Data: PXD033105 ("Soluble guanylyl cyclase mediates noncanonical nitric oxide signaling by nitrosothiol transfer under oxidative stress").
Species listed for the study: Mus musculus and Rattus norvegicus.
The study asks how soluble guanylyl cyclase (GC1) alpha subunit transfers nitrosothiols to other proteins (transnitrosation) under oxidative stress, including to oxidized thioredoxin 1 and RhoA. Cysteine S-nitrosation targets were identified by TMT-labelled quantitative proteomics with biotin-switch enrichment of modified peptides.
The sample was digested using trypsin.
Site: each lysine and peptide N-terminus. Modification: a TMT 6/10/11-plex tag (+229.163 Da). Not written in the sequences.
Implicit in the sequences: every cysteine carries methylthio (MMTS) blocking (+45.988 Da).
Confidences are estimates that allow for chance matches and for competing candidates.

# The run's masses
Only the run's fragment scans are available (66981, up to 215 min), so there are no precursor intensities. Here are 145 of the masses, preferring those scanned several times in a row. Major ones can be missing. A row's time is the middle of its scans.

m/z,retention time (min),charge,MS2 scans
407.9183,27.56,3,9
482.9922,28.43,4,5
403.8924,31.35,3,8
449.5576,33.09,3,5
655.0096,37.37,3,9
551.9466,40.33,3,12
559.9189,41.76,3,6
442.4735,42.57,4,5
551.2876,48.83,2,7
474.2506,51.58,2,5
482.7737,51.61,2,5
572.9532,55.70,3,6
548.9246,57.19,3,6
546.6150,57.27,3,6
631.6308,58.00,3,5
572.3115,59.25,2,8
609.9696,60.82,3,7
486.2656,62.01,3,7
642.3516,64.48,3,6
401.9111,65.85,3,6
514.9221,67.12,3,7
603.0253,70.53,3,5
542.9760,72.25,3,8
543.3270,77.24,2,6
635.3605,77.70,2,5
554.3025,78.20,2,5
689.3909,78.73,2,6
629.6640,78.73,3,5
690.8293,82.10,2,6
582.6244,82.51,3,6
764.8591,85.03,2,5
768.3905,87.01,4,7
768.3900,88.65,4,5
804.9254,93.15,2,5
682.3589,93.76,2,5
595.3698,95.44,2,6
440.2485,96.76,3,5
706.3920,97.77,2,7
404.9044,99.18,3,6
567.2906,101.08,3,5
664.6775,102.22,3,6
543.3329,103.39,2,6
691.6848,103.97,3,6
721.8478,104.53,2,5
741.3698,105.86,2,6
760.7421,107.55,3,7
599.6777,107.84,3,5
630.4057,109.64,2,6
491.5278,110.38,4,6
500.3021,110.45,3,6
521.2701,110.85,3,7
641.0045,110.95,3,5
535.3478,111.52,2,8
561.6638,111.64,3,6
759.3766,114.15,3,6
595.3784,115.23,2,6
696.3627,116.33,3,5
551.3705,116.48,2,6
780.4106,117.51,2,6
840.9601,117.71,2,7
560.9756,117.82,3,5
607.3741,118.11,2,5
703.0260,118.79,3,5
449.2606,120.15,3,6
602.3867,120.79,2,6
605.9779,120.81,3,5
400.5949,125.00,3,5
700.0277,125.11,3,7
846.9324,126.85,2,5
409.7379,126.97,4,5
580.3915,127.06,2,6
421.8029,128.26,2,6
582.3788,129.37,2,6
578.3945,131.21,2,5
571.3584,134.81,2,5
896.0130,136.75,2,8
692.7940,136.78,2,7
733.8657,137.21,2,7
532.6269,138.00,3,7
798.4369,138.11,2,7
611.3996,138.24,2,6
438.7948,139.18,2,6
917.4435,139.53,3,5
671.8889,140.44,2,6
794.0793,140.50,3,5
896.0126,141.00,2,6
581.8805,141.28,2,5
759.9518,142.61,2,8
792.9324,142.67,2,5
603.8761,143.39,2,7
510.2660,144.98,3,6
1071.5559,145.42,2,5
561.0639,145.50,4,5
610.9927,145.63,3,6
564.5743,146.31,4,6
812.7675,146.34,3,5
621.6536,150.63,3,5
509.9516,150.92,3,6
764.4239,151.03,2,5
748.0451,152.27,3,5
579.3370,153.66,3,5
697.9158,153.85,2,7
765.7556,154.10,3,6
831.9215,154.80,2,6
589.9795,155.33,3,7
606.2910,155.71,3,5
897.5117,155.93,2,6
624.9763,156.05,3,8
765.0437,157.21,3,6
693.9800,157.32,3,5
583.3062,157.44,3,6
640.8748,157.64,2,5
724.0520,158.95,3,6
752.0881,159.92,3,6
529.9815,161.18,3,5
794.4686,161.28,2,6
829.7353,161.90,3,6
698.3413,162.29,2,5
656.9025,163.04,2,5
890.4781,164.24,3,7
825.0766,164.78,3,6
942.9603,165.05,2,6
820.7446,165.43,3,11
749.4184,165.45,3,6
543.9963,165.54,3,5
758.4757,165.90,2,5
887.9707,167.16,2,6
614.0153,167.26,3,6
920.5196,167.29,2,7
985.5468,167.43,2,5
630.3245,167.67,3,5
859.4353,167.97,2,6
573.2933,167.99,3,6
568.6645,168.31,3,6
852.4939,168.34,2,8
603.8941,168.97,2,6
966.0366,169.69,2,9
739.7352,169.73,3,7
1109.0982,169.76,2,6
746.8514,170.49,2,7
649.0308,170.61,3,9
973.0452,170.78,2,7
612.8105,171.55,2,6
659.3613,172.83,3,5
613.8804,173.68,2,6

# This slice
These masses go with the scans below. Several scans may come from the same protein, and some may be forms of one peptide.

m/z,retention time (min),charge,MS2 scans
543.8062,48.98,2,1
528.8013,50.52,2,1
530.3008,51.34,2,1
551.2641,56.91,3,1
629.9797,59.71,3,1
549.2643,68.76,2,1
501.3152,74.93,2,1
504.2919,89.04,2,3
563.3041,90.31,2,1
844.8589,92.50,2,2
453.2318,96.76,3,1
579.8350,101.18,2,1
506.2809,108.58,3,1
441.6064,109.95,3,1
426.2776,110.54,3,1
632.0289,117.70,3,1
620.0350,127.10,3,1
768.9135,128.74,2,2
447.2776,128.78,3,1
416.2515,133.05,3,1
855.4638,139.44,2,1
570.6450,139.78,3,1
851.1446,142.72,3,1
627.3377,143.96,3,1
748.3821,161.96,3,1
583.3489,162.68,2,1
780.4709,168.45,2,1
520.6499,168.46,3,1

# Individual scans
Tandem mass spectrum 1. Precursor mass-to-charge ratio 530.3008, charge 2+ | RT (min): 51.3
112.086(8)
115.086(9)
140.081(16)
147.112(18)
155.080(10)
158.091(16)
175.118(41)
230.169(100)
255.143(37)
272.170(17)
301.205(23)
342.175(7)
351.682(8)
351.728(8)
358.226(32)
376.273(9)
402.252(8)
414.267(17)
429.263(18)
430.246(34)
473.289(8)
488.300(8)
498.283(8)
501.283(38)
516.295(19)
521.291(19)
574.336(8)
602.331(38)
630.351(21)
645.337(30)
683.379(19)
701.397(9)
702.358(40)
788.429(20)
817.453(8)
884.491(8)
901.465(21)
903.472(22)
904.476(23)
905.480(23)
First choice: AEATVSPR
Match confidence: 0.99
Source protein: Coiled-coil domain-containing protein 8 (Ccdc8, P62521, Rattus norvegicus)
What each peak is: 112.086: imm R-NH3, 158.091: y1-NH3, 175.118: y1, 230.169: intact tag, 255.143: y2-NH3, 272.170: y2, 301.205: b1, 342.175: y3-NH3, 402.252: a2, 430.246: b2, 473.289: a3, 501.283: b3, 521.291: parent-H2O^2, 574.336: a4, 602.331: b4, 630.351: y6, 701.397: b5, 788.429: b6

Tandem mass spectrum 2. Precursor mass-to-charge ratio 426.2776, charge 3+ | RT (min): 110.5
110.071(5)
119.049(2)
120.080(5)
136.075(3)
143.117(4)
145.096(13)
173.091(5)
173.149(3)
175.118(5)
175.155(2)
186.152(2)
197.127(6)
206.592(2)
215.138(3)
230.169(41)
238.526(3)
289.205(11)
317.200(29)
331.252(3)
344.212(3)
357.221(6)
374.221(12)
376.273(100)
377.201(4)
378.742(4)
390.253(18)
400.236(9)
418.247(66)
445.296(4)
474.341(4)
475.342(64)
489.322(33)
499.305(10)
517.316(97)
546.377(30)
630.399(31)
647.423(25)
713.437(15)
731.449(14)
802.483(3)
First choice: STVITAVK
Match confidence: 0.99
Source protein: Cullin-associated NEDD8-dissociated protein 2 (Cand2, Q9R0L4, Rattus norvegicus)
What each peak is: 145.096: int(TA-CO), 173.091: int(TA), 197.127: int(IT-H2O), 215.138: int(IT), 230.169: intact tag, 289.205: a1, 317.200: b1, 376.273: y1, 390.253: a2, 400.236: b2-H2O, 418.247: b2, 475.342: y2, 489.322: a3, 499.305: b3-H2O, 517.316: b3, 546.377: y3, 630.399: b4, 647.423: y4, 713.437: b5-H2O, 731.449: b5, 802.483: b6

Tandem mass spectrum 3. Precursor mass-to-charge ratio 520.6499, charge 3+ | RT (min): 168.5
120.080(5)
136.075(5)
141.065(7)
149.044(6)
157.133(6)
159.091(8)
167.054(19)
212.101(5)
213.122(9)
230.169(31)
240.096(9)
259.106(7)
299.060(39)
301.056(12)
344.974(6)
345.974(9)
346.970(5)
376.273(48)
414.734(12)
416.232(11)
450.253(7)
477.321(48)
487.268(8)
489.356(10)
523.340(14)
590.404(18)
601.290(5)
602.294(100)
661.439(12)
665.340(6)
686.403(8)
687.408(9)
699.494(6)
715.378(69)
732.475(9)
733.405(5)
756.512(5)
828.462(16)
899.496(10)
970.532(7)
First choice: GEADILAALTK
Match confidence: 0.99
Source protein: Tripartite motif-containing protein 26 (Trim26, P62603, Rattus norvegicus)
What each peak is: 230.169: intact tag, 376.273: y1, 416.232: b2, 477.321: y2, 487.268: b3, 590.404: y3, 602.294: b4, 661.439: y4, 715.378: b5, 732.475: y5, 828.462: b6, 899.496: b7, 970.532: b8

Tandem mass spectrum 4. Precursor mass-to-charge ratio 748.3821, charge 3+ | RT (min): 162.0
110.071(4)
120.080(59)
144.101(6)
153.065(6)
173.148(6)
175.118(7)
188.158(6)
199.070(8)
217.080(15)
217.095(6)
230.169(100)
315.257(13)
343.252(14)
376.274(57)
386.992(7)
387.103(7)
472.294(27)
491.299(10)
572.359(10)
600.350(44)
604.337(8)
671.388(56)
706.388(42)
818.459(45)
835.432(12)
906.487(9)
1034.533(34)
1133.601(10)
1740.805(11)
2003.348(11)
First choice: LEQAFSEVSSTETNDK
Match confidence: 0.99
Source protein: Kinesin-like protein KIF15 (Kif15, Q7TSP2, Rattus norvegicus)
What each peak is: 120.080: imm F, 199.070: int(SE-H2O), 217.080: int(SE), 230.169: intact tag, 315.257: a1, 343.252: b1, 376.274: y1, 472.294: b2, 491.299: y2, 572.359: a3, 600.350: b3, 671.388: b4, 706.388: y4, 818.459: b5, 835.432: y5, 1034.533: b7, 1133.601: b8

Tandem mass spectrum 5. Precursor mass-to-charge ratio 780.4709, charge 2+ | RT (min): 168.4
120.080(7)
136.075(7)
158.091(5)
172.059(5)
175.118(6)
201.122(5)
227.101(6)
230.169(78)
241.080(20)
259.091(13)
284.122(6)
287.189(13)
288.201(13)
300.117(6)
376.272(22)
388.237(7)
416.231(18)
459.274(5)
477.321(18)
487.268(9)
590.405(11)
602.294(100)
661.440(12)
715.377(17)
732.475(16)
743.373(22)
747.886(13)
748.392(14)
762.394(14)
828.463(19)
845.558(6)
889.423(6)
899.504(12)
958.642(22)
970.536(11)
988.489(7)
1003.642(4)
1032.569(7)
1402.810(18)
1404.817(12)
Same neutral mass as scan 3, in a different charge state and at about the same time. Shared peaks include that scan's b6, b7, b8, y1, y2, y3, y4 and y5.
First choice: GEADILAALTK
Match confidence: 0.99
Source protein: Tripartite motif-containing protein 26 (Trim26, P62603, Rattus norvegicus)
What each peak is: 230.169: intact tag, 287.189: b1, 376.272: y1, 388.237: a2, 416.231: b2, 459.274: a3, 477.321: y2, 487.268: b3, 590.405: y3, 602.294: b4, 661.440: y4, 715.377: b5, 732.475: y5, 828.463: b6, 845.558: y6, 899.504: b7, 958.642: y7, 970.536: b8

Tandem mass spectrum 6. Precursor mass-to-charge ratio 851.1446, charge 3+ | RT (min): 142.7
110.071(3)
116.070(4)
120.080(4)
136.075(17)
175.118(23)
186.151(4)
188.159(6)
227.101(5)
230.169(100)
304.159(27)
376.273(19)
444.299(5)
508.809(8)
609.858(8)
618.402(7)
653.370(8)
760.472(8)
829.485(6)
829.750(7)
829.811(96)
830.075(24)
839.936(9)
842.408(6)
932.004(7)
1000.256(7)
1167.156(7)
First choice: GSLGKDTTSPM[Oxidation]ELAALEK
Match confidence: 0.90
Source protein: Phosphofurin acidic cluster sorting protein 1 (Pacs1, O88588, Rattus norvegicus)
What each peak is: 230.169: intact tag, 376.273: y1, 508.809: b6^2, 609.858: b8^2, 618.402: y3, 653.370: b9^2, 760.472: y5, 829.811: parent-CH4SO^3, 839.936: b12^2, 932.004: b14^2

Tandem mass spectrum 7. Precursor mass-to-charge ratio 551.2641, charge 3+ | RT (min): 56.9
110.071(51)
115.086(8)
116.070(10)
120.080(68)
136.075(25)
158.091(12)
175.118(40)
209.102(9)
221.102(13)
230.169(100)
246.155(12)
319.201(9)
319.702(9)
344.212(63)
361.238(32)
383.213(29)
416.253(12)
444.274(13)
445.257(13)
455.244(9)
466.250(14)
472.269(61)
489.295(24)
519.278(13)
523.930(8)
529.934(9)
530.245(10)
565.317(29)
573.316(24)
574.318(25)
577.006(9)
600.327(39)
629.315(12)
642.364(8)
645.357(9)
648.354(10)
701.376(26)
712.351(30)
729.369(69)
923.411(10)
First choice: NQQEFM[Oxidation]VM[Oxidation]HAR
Match confidence: 0.99
Source protein: Plasminogen receptor (KT) (Plgrkt, D4ACN8, Rattus norvegicus)
What each peak is: 110.071: imm H, 120.080: imm F, 158.091: y1-NH3, 175.118: y1, 209.102: int(HA), 230.169: intact tag, 246.155: y2, 344.212: b1, 383.213: y3, 444.274: a2, 455.244: b2-NH3, 466.250: y4-CH4SO, 472.269: b2, 529.934: parent-CH4SO^3, 530.245: y4, 565.317: y5-CH4SO, 600.327: b3, 629.315: y5, 701.376: a4, 712.351: y6-CH4SO, 729.369: b4, 923.411: y7

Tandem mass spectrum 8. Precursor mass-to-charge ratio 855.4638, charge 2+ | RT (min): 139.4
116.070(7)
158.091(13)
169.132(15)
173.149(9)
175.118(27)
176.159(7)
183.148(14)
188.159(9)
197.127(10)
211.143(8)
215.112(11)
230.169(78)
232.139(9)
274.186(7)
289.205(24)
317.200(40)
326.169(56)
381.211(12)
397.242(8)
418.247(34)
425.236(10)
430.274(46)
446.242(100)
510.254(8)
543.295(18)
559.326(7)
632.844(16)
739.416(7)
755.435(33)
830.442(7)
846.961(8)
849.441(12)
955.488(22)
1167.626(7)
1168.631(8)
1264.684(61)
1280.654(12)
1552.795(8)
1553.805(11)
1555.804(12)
First choice: SEPPVSEPLDVVGR
Match confidence: 0.99
Source protein: Phosphofurin acidic cluster sorting protein 1 (Pacs1, O88588, Rattus norvegicus)
What each peak is: 158.091: y1-NH3, 169.132: int(PV-CO), 175.118: y1, 183.148: int(PL-CO), 197.127: int(PV), 211.143: int(PL), 215.112: y2-NH3, 230.169: intact tag, 232.139: y2, 289.205: a1, 317.200: b1, 326.169: int(PLD), 381.211: int(PPVS), 418.247: a2, 425.236: int(PLDV), 430.274: y4, 446.242: b2, 510.254: int(PPVSE), 543.295: b3, 632.844: y12^2, 739.416: b5, 755.435: y7, 955.488: b7, 1167.626: y11, 1168.631: y11 M+1, 1264.684: y12, 1280.654: b10

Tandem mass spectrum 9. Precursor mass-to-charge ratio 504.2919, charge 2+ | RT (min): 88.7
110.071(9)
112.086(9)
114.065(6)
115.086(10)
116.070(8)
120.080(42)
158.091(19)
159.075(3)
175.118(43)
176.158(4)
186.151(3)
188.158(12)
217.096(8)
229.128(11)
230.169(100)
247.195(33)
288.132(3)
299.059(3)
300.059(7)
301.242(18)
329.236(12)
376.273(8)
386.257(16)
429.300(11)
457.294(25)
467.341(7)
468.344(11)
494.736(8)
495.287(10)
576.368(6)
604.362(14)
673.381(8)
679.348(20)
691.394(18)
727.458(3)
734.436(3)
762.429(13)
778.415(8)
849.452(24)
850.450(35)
First choice: VGAFSAAR
Match confidence: 0.99
Source protein: Vitamin K-dependent protein S (Pros1, P53813, Rattus norvegicus)
What each peak is: 112.086: imm R-NH3, 120.080: imm F, 158.091: y1-NH3, 159.075: int(SA), 175.118: y1, 229.128: y2-NH3, 230.169: intact tag, 301.242: a1, 329.236: b1, 386.257: b2, 429.300: a3, 457.294: b3, 495.287: parent-H2O^2, 576.368: a4, 604.362: b4, 673.381: b5-H2O, 679.348: y7, 691.394: b5, 734.436: a6, 762.429: b6

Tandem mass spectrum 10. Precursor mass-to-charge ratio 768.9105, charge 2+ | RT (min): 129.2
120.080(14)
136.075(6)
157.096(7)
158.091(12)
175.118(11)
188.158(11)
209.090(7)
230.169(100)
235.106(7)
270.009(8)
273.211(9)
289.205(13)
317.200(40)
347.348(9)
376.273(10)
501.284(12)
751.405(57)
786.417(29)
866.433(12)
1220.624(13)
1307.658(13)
First choice: SPSVADFSTQIR
Match confidence: 0.90
Source protein: Cullin-associated NEDD8-dissociated protein 2 (Cand2, Q9R0L4, Rattus norvegicus)
What each peak is: 120.080: imm F, 158.091: y1-NH3, 175.118: y1, 230.169: intact tag, 235.106: int(FS), 289.205: a1, 317.200: b1, 501.284: b3, 751.405: y6, 786.417: b6, 866.433: y7, 1220.624: y11

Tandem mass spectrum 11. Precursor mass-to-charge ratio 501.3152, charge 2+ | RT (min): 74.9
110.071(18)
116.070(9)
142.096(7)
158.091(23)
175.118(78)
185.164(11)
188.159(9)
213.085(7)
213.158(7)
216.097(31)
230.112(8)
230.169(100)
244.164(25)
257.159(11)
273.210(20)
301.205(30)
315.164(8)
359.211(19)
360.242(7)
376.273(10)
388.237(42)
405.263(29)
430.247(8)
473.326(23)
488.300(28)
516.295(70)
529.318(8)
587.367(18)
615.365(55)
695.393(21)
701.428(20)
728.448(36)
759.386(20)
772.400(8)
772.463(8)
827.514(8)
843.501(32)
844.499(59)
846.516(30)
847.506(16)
First choice: ASQVLVR
Match confidence: 0.90
Source protein: Vitamin K-dependent protein S (Pros1, P53813, Rattus norvegicus)
What each peak is: 158.091: y1-NH3, 175.118: y1, 185.164: int(VL-CO), 213.158: int(VL), 216.097: int(SQ), 230.169: intact tag, 257.159: y2-NH3, 273.210: a1, 301.205: b1, 315.164: int(SQV), 360.242: a2, 388.237: b2, 488.300: a3, 516.295: b3, 587.367: a4, 615.365: b4, 701.428: y6, 728.448: b5, 827.514: b6

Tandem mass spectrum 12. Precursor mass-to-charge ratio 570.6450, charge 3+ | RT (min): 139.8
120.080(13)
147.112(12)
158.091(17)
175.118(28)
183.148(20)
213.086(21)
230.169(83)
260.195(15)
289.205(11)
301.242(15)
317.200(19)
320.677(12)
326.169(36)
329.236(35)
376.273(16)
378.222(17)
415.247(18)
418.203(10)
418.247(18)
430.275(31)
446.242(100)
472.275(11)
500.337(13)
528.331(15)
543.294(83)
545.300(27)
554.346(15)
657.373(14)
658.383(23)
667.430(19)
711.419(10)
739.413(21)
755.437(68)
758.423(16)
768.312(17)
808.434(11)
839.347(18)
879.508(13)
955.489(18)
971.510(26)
The same neutral mass as scan 8, at another charge and at about the same time. Recurring here: that scan's b1, b2, b3, b5, b7, y1, y4 and y7.
First choice: SEPPVSEPLDVVGR
Match confidence: 0.99
Source protein: Phosphofurin acidic cluster sorting protein 1 (Pacs1, O88588, Rattus norvegicus)
What each peak is: 158.091: y1-NH3, 175.118: y1, 230.169: intact tag, 289.205: a1, 317.200: b1, 326.169: int(PLD), 378.222: y7^2, 418.247: a2, 430.275: y4, 446.242: b2, 543.294: b3, 545.300: y5, 658.383: y6, 711.419: a5, 739.413: b5, 755.437: y7, 808.434: b6-H2O, 955.489: b7, 971.510: y9

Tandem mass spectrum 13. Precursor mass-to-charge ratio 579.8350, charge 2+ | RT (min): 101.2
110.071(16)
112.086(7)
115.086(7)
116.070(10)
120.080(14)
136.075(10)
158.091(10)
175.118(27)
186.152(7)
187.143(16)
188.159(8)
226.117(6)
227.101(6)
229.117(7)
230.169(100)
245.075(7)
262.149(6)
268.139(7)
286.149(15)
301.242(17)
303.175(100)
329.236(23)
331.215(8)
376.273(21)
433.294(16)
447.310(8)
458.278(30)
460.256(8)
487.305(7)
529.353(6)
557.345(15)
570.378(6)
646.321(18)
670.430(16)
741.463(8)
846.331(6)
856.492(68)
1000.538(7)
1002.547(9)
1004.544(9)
First choice: VEVLADQR
Match confidence: 0.99
Source protein: Coiled-coil domain-containing protein 8 (Ccdc8, P62521, Rattus norvegicus)
What each peak is: 112.086: imm R-NH3, 158.091: y1-NH3, 175.118: y1, 229.117: int(EV), 230.169: intact tag, 286.149: y2-NH3, 301.242: a1, 303.175: y2, 329.236: b1, 458.278: b2, 529.353: a3, 557.345: b3, 670.430: b4, 741.463: b5, 856.492: b6

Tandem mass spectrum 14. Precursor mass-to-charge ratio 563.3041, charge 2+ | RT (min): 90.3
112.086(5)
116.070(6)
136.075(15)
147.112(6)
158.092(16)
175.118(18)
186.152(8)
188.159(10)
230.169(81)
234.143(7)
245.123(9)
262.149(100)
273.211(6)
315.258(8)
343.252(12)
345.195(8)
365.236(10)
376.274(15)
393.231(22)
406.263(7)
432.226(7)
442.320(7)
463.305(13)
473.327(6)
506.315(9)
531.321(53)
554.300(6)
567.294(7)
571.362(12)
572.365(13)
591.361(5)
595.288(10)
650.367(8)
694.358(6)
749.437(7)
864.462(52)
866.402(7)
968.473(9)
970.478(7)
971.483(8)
First choice: YLGSVDSR
Match confidence: 0.99
Source protein: Phosphofurin acidic cluster sorting protein 1 (Pacs1, O88588, Rattus norvegicus)
What each peak is: 112.086: imm R-NH3, 136.075: imm Y, 158.092: y1-NH3, 175.118: y1, 230.169: intact tag, 245.123: y2-NH3, 262.149: y2, 365.236: a1, 393.231: b1, 506.315: b2, 554.300: parent-H2O^2, 650.367: b4, 749.437: b5, 864.462: b6

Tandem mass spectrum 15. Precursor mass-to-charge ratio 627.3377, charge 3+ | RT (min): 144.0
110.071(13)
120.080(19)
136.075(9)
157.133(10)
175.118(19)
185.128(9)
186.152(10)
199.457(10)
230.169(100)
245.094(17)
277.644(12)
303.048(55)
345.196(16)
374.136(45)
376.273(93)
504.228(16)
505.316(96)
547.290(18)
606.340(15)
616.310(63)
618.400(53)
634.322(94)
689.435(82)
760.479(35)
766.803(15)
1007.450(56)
Relative to scan 6, the neutral mass is about 671.42 Da lighter. Shared peaks include that scan's y1, y3 and y5.
First choice: DTTSPM[Oxidation]ELAALEK
Match confidence: 0.99
Source protein: Phosphofurin acidic cluster sorting protein 1 (Pacs1, O88588, Rattus norvegicus)
What each peak is: 157.133: int(LA-CO), 185.128: int(LA), 230.169: intact tag, 245.094: int(PM[Oxidation]), 345.196: b1, 374.136: int(PM[Oxidation]E), 376.273: y1, 505.316: y2, 547.290: b3, 616.310: b4-H2O, 618.400: y3, 634.322: b4, 689.435: y4, 760.479: y5, 1007.450: b7

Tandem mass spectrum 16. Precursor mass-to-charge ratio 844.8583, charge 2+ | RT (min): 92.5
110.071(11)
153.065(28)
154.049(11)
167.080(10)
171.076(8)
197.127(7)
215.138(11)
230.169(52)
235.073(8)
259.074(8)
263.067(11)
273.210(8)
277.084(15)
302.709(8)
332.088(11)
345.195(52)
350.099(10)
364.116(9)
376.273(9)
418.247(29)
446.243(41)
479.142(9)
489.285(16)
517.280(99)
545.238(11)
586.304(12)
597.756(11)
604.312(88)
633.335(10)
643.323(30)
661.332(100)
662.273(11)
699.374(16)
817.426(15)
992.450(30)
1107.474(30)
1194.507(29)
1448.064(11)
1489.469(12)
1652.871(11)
First choice: DTASGPSM[Oxidation]DSM[Oxidation]ELS
Match confidence: 0.99
Source protein: Cullin-associated NEDD8-dissociated protein 2 (Cand2, Q9R0L4, Rattus norvegicus)
What each peak is: 230.169: intact tag, 235.073: int(SM[Oxidation]), 259.074: int(M[Oxidation]E-H2O), 263.067: int(M[Oxidation]D), 277.084: int(M[Oxidation]E), 332.088: int(SM[Oxidation]D-H2O), 345.195: b1, 350.099: int(SM[Oxidation]D), 364.116: int(SM[Oxidation]E), 418.247: a2, 446.243: b2, 479.142: int(DSM[Oxidation]E), 489.285: a3, 517.280: b3, 586.304: b4-H2O, 604.312: b4, 633.335: a5, 643.323: b5-H2O, 661.332: b5, 992.450: b8, 1107.474: b9, 1194.507: b10

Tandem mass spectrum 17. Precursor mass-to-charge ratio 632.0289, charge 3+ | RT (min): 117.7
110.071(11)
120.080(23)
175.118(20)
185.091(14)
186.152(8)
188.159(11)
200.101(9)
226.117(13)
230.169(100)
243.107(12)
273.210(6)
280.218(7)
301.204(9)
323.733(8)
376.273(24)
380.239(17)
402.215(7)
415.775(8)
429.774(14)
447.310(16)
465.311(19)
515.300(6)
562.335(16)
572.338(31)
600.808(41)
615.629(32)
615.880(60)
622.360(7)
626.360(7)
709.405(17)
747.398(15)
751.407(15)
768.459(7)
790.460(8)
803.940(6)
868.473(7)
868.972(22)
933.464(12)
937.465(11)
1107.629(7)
First choice: KSPSVADFSTQIR
Match confidence: 0.90
Source protein: Cullin-associated NEDD8-dissociated protein 2 (Cand2, Q9R0L4, Rattus norvegicus)
What each peak is: 120.080: imm F, 175.118: y1, 230.169: intact tag, 429.774: b4^2, 572.338: b7^2, 751.407: y6, 803.940: b11^2, 937.465: y8

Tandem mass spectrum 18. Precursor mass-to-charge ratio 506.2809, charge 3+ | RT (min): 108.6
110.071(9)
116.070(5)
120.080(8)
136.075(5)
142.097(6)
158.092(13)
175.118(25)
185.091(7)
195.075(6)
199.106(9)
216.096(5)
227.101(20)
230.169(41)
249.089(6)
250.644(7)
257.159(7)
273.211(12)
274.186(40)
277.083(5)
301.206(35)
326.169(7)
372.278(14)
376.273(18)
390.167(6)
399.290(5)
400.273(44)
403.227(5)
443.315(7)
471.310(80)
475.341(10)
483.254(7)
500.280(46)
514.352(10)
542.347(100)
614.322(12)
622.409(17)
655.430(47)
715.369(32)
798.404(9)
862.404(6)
First choice: AVAALM[Oxidation]TNPEVR
Match confidence: 0.99
Source protein: Cullin-associated NEDD8-dissociated protein 2 (Cand2, Q9R0L4, Rattus norvegicus)
What each peak is: 158.092: y1-NH3, 175.118: y1, 199.106: int(PE-CO), 216.096: int(TN), 227.101: int(PE), 230.169: intact tag, 249.089: int(M[Oxidation]T), 250.644: y4^2, 257.159: y2-NH3, 273.211: a1, 274.186: y2, 301.206: b1, 326.169: int(PEV), 372.278: a2, 400.273: b2, 403.227: y3, 443.315: a3, 471.310: b3, 483.254: y4-NH3, 500.280: y4, 514.352: a4, 542.347: b4, 614.322: y5, 655.430: b5, 715.369: y6, 798.404: y7-CH4SO, 862.404: y7

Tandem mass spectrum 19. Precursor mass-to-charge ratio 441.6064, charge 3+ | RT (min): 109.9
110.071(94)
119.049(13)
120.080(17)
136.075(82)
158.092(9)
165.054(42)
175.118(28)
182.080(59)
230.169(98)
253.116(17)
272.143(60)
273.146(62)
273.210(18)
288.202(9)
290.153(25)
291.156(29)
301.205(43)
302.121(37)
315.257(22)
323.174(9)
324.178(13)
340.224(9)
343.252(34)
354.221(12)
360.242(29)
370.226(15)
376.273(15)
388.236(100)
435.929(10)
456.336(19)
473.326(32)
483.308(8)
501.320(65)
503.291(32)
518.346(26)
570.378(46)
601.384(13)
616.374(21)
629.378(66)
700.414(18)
First choice: ILNHLNTLR
Match confidence: 0.99
Source protein: Tripartite motif-containing protein 26 (Trim26, P62603, Rattus norvegicus)
What each peak is: 110.071: imm H, 158.092: y1-NH3, 175.118: y1, 230.169: intact tag, 288.202: y2, 315.257: a1, 343.252: b1, 354.221: b4^2, 435.929: parent-NH3^3, 456.336: b2, 503.291: y4, 570.378: b3, 616.374: y5

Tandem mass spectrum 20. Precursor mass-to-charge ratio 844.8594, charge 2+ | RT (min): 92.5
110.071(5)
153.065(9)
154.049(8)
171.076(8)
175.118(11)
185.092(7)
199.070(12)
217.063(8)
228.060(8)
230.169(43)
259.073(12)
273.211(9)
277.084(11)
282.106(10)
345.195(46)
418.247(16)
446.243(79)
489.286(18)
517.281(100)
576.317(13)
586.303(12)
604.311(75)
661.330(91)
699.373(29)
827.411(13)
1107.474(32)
Same precursor as scan 16 and at about the same time. Recurring here: that scan's b1, b2, b3, b4, b5 and b9.
First choice: DTASGPSM[Oxidation]DSM[Oxidation]ELS
Match confidence: 0.90
Source protein: Cullin-associated NEDD8-dissociated protein 2 (Cand2, Q9R0L4, Rattus norvegicus)
What each peak is: 185.092: int(PS), 230.169: intact tag, 259.073: int(M[Oxidation]E-H2O), 277.084: int(M[Oxidation]E), 345.195: b1, 418.247: a2, 446.243: b2, 489.286: a3, 517.281: b3, 576.317: a4, 586.303: b4-H2O, 604.311: b4, 661.330: b5, 827.411: b7-H2O, 1107.474: b9

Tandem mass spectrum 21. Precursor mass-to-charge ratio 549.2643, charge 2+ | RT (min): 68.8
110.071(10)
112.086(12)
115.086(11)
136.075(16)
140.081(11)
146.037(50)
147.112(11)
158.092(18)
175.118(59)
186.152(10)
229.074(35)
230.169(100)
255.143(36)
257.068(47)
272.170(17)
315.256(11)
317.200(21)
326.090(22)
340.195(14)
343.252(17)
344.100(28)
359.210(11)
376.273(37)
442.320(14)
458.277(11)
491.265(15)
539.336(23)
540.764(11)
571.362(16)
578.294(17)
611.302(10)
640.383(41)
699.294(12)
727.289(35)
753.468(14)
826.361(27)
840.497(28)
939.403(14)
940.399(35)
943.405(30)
First choice: SSSSCVPR
Match confidence: 0.99
Source protein: Phosphofurin acidic cluster sorting protein 1 (Pacs1, O88588, Rattus norvegicus)
What each peak is: 112.086: imm R-NH3, 158.092: y1-NH3, 175.118: y1, 230.169: intact tag, 255.143: y2-NH3, 272.170: y2, 317.200: b1, 491.265: b3, 578.294: b4, 699.294: a5, 727.289: b5, 826.361: b6

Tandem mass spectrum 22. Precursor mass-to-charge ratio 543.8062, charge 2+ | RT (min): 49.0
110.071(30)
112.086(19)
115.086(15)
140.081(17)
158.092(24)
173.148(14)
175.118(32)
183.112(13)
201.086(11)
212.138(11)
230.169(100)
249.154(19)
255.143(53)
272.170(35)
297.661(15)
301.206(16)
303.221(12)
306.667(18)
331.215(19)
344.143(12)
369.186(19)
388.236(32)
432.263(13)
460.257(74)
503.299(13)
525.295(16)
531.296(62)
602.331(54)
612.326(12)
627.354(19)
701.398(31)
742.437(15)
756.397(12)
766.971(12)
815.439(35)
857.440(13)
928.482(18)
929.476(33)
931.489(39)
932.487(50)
First choice: TEAAVNPR
Match confidence: 0.99
Source protein: Coiled-coil domain-containing protein 8 (Ccdc8, P62521, Rattus norvegicus)
What each peak is: 112.086: imm R-NH3, 158.092: y1-NH3, 175.118: y1, 201.086: int(EA), 230.169: intact tag, 255.143: y2-NH3, 272.170: y2, 303.221: a1, 331.215: b1, 369.186: y3-NH3, 432.263: a2, 460.257: b2, 503.299: a3, 531.296: b3, 602.331: b4, 627.354: y6, 701.398: b5, 756.397: y7, 815.439: b6

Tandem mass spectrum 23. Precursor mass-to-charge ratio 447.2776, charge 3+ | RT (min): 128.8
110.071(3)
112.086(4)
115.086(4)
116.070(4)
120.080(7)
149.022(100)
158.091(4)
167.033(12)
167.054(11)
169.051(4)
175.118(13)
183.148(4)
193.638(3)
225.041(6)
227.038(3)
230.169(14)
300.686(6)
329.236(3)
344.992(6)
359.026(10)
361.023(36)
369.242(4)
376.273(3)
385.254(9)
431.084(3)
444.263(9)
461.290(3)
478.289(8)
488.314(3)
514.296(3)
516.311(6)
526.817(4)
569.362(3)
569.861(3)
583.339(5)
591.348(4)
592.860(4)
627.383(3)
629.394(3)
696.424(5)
First choice: VDRLIEPLR
Match confidence: 0.99
Source protein: Cullin-associated NEDD8-dissociated protein 2 (Cand2, Q9R0L4, Rattus norvegicus)
What each peak is: 112.086: imm R-NH3, 158.091: y1-NH3, 175.118: y1, 230.169: intact tag, 300.686: b3^2, 329.236: b1, 385.254: y3, 444.263: b2, 478.289: b6^2, 514.296: y4, 526.817: b7^2, 583.339: b3-NH3, 627.383: y5, 696.424: b4-NH3

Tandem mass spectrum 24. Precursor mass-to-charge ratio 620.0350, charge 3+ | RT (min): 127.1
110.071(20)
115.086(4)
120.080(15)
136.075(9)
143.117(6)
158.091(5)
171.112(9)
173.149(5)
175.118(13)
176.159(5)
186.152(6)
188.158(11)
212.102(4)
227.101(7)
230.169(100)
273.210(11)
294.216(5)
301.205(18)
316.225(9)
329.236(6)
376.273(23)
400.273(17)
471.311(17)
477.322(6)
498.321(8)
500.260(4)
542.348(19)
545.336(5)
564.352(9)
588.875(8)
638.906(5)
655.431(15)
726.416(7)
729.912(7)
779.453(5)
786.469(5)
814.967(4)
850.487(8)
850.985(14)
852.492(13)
Compared with scan 18, the neutral mass is about 341.26 Da heavier. Shared peaks include scan 18's b1, b2, b3, b4 and b5.
First choice: AVAALMTNPEVRK
Match confidence: 0.99
Source protein: Cullin-associated NEDD8-dissociated protein 2 (Cand2, Q9R0L4, Rattus norvegicus)
What each peak is: 230.169: intact tag, 273.210: a1, 301.205: b1, 316.225: y3^2, 376.273: y1, 400.273: b2, 471.311: b3, 542.348: b4, 655.431: b5, 729.912: y11^2, 779.453: y12^2, 786.469: b6

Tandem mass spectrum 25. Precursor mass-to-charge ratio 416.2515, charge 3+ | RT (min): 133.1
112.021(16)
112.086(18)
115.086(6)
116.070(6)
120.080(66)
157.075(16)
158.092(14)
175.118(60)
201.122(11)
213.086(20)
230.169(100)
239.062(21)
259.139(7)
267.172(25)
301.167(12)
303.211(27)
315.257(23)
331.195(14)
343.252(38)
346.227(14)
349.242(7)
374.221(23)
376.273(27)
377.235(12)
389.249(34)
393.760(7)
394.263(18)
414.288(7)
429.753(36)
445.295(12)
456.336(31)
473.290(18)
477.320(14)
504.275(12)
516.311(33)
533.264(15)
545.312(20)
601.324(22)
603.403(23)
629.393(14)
First choice: FRLPDITR
Match confidence: 0.99
Source protein: Vitamin K-dependent protein S (Pros1, P53813, Rattus norvegicus)
What each peak is: 112.086: imm R-NH3, 120.080: imm F, 158.092: y1-NH3, 175.118: y1, 230.169: intact tag, 259.139: y2-NH3, 267.172: b2^2, 301.167: y5^2, 349.242: a1, 377.235: b1, 389.249: y3, 429.753: b5^2, 504.275: y4, 516.311: b2-NH3, 601.324: y5, 629.393: b3-NH3

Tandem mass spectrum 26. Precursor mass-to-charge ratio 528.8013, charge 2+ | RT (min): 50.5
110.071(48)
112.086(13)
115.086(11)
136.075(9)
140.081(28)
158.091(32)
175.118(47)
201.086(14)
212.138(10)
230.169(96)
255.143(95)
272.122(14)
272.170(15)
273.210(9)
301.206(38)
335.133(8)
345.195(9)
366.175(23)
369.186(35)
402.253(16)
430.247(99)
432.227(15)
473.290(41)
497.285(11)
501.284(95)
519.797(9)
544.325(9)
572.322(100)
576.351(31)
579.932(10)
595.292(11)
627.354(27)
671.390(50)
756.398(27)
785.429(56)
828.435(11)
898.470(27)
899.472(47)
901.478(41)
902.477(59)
First choice: AEAAVNPR
Match confidence: 0.99
Source protein: Coiled-coil domain-containing protein 8 (Ccdc8, P62521, Rattus norvegicus)
What each peak is: 112.086: imm R-NH3, 158.091: y1-NH3, 175.118: y1, 201.086: int(EA), 230.169: intact tag, 255.143: y2-NH3, 272.122: int(EAA), 272.170: y2, 273.210: a1, 301.206: b1, 369.186: y3-NH3, 402.253: a2, 430.247: b2, 473.290: a3, 501.284: b3, 519.797: parent-H2O^2, 544.325: a4, 572.322: b4, 627.354: y6, 671.390: b5, 756.398: y7, 785.429: b6

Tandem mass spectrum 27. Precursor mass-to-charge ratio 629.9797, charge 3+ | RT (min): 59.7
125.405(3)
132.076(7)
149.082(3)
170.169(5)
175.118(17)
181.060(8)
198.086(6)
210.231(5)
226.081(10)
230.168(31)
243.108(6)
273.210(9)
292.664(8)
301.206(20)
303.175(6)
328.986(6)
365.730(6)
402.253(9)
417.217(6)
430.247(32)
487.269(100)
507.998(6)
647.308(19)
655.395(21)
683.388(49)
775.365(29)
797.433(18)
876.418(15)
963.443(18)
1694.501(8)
First choice: AEGPVNQSTGATENQR
Match confidence: 0.99
Source protein: Coiled-coil domain-containing protein 8 (Ccdc8, P62521, Rattus norvegicus)
What each peak is: 175.118: y1, 230.168: intact tag, 243.108: int(NQ), 273.210: a1, 301.206: b1, 303.175: y2, 402.253: a2, 417.217: y3, 430.247: b2, 487.269: b3, 647.308: y5, 655.395: a5, 683.388: b5, 775.365: y7, 797.433: b6, 876.418: y8, 963.443: y9

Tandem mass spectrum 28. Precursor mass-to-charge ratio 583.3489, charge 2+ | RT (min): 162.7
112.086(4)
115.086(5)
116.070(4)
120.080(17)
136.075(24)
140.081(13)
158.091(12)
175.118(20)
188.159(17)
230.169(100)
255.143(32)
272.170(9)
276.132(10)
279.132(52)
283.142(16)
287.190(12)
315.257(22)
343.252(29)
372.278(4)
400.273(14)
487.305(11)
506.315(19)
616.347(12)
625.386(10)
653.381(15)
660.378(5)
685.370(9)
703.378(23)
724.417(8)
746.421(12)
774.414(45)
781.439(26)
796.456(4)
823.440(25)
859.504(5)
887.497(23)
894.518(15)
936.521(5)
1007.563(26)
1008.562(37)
First choice: IYFAGLPR
Match confidence: 0.99
Source protein: Vitamin K-dependent protein S (Pros1, P53813, Rattus norvegicus)
What each peak is: 112.086: imm R-NH3, 120.080: imm F, 136.075: imm Y, 158.091: y1-NH3, 175.118: y1, 230.169: intact tag, 255.143: y2-NH3, 272.170: y2, 276.132: int(FAG), 315.257: a1, 343.252: b1, 506.315: b2, 625.386: a3, 653.381: b3, 660.378: y6, 724.417: b4, 781.439: b5, 823.440: y7, 894.518: b6

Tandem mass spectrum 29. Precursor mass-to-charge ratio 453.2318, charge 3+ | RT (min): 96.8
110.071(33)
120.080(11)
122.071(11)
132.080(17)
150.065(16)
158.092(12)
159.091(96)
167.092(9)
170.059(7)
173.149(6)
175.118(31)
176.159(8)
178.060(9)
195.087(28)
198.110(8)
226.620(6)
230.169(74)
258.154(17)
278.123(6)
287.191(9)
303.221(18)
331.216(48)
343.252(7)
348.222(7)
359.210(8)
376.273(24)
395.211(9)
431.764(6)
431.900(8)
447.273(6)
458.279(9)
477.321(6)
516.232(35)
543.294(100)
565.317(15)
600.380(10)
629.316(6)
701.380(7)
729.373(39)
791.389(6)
First choice: TPDWLGHM[Oxidation]R
Match confidence: 0.99
Source protein: Phosphofurin acidic cluster sorting protein 1 (Pacs1, O88588, Rattus norvegicus)
What each peak is: 110.071: imm H, 158.092: y1-NH3, 159.091: imm W, 167.092: int(GH-CO), 175.118: y1, 195.087: int(GH), 230.169: intact tag, 258.154: y2-CH4SO, 303.221: a1, 331.216: b1, 395.211: y3-CH4SO, 431.900: parent-CH4SO^3, 516.232: y4, 543.294: b3, 565.317: y5-CH4SO, 629.316: y5, 701.380: a4, 729.373: b4

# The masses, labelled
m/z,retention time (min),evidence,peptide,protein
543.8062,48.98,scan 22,TEAAVNPR,Ccdc8
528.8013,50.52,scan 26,AEAAVNPR,Ccdc8
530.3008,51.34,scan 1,AEATVSPR,Ccdc8
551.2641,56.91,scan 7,NQQEFM[Oxidation]VM[Oxidation]HAR,Plgrkt
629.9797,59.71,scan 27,AEGPVNQSTGATENQR,Ccdc8
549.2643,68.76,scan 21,SSSSCVPR,Pacs1
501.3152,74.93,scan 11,ASQVLVR,Pros1
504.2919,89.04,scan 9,VGAFSAAR,Pros1
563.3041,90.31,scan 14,YLGSVDSR,Pacs1
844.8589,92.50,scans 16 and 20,DTASGPSM[Oxidation]DSM[Oxidation]ELS,Cand2
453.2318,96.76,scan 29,TPDWLGHM[Oxidation]R,Pacs1
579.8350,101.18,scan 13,VEVLADQR,Ccdc8
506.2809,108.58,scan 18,AVAALM[Oxidation]TNPEVR,Cand2
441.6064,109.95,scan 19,ILNHLNTLR,Trim26
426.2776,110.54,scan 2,STVITAVK,Cand2
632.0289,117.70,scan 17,KSPSVADFSTQIR,Cand2
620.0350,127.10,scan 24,AVAALMTNPEVRK,Cand2
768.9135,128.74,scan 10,SPSVADFSTQIR,Cand2
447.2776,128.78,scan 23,VDRLIEPLR,Cand2
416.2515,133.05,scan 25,FRLPDITR,Pros1
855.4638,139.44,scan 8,SEPPVSEPLDVVGR,Pacs1
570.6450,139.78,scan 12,SEPPVSEPLDVVGR,Pacs1
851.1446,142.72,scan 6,GSLGKDTTSPM[Oxidation]ELAALEK,Pacs1
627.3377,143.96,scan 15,DTTSPM[Oxidation]ELAALEK,Pacs1
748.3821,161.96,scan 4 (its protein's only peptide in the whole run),LEQAFSEVSSTETNDK,Kif15 (rests on one peptide)
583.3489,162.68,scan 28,IYFAGLPR,Pros1
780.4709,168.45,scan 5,GEADILAALTK,Trim26
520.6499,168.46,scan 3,GEADILAALTK,Trim26

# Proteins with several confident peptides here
- Scans 1, 13, 22, 26 and 27: 5 peptides of Coiled-coil domain-containing protein 8 (Ccdc8, P62521, Rattus norvegicus). These scans cover residues 396-411, 476-483 and 524-547 of its 643 residues.
- Scans 2, 10, 16, 17, 18, 20, 23 and 24: 7 peptides of Cullin-associated NEDD8-dissociated protein 2 (Cand2, Q9R0L4, Rattus norvegicus). These scans cover residues 1025-1032, 1184-1192, 1221-1245 and 1260-1273 of its 1273 residues.
- Scans 3, 5 and 19: 2 peptides of Tripartite motif-containing protein 26 (Trim26, P62603, Rattus norvegicus). These scans cover residues 149-157 and 170-180 of its 542 residues.
- Scans 6, 8, 12, 14, 15, 21 and 29: 6 peptides of Phosphofurin acidic cluster sorting protein 1 (Pacs1, O88588, Rattus norvegicus). These scans cover residues 110-117, 420-437, 648-656, 670-677 and 694-707 of its 961 residues.
- Scans 9, 11, 25 and 28: 4 peptides of Vitamin K-dependent protein S (Pros1, P53813, Rattus norvegicus). These scans cover residues 32-38, 94-101, 315-322 and 425-432 of its 675 residues.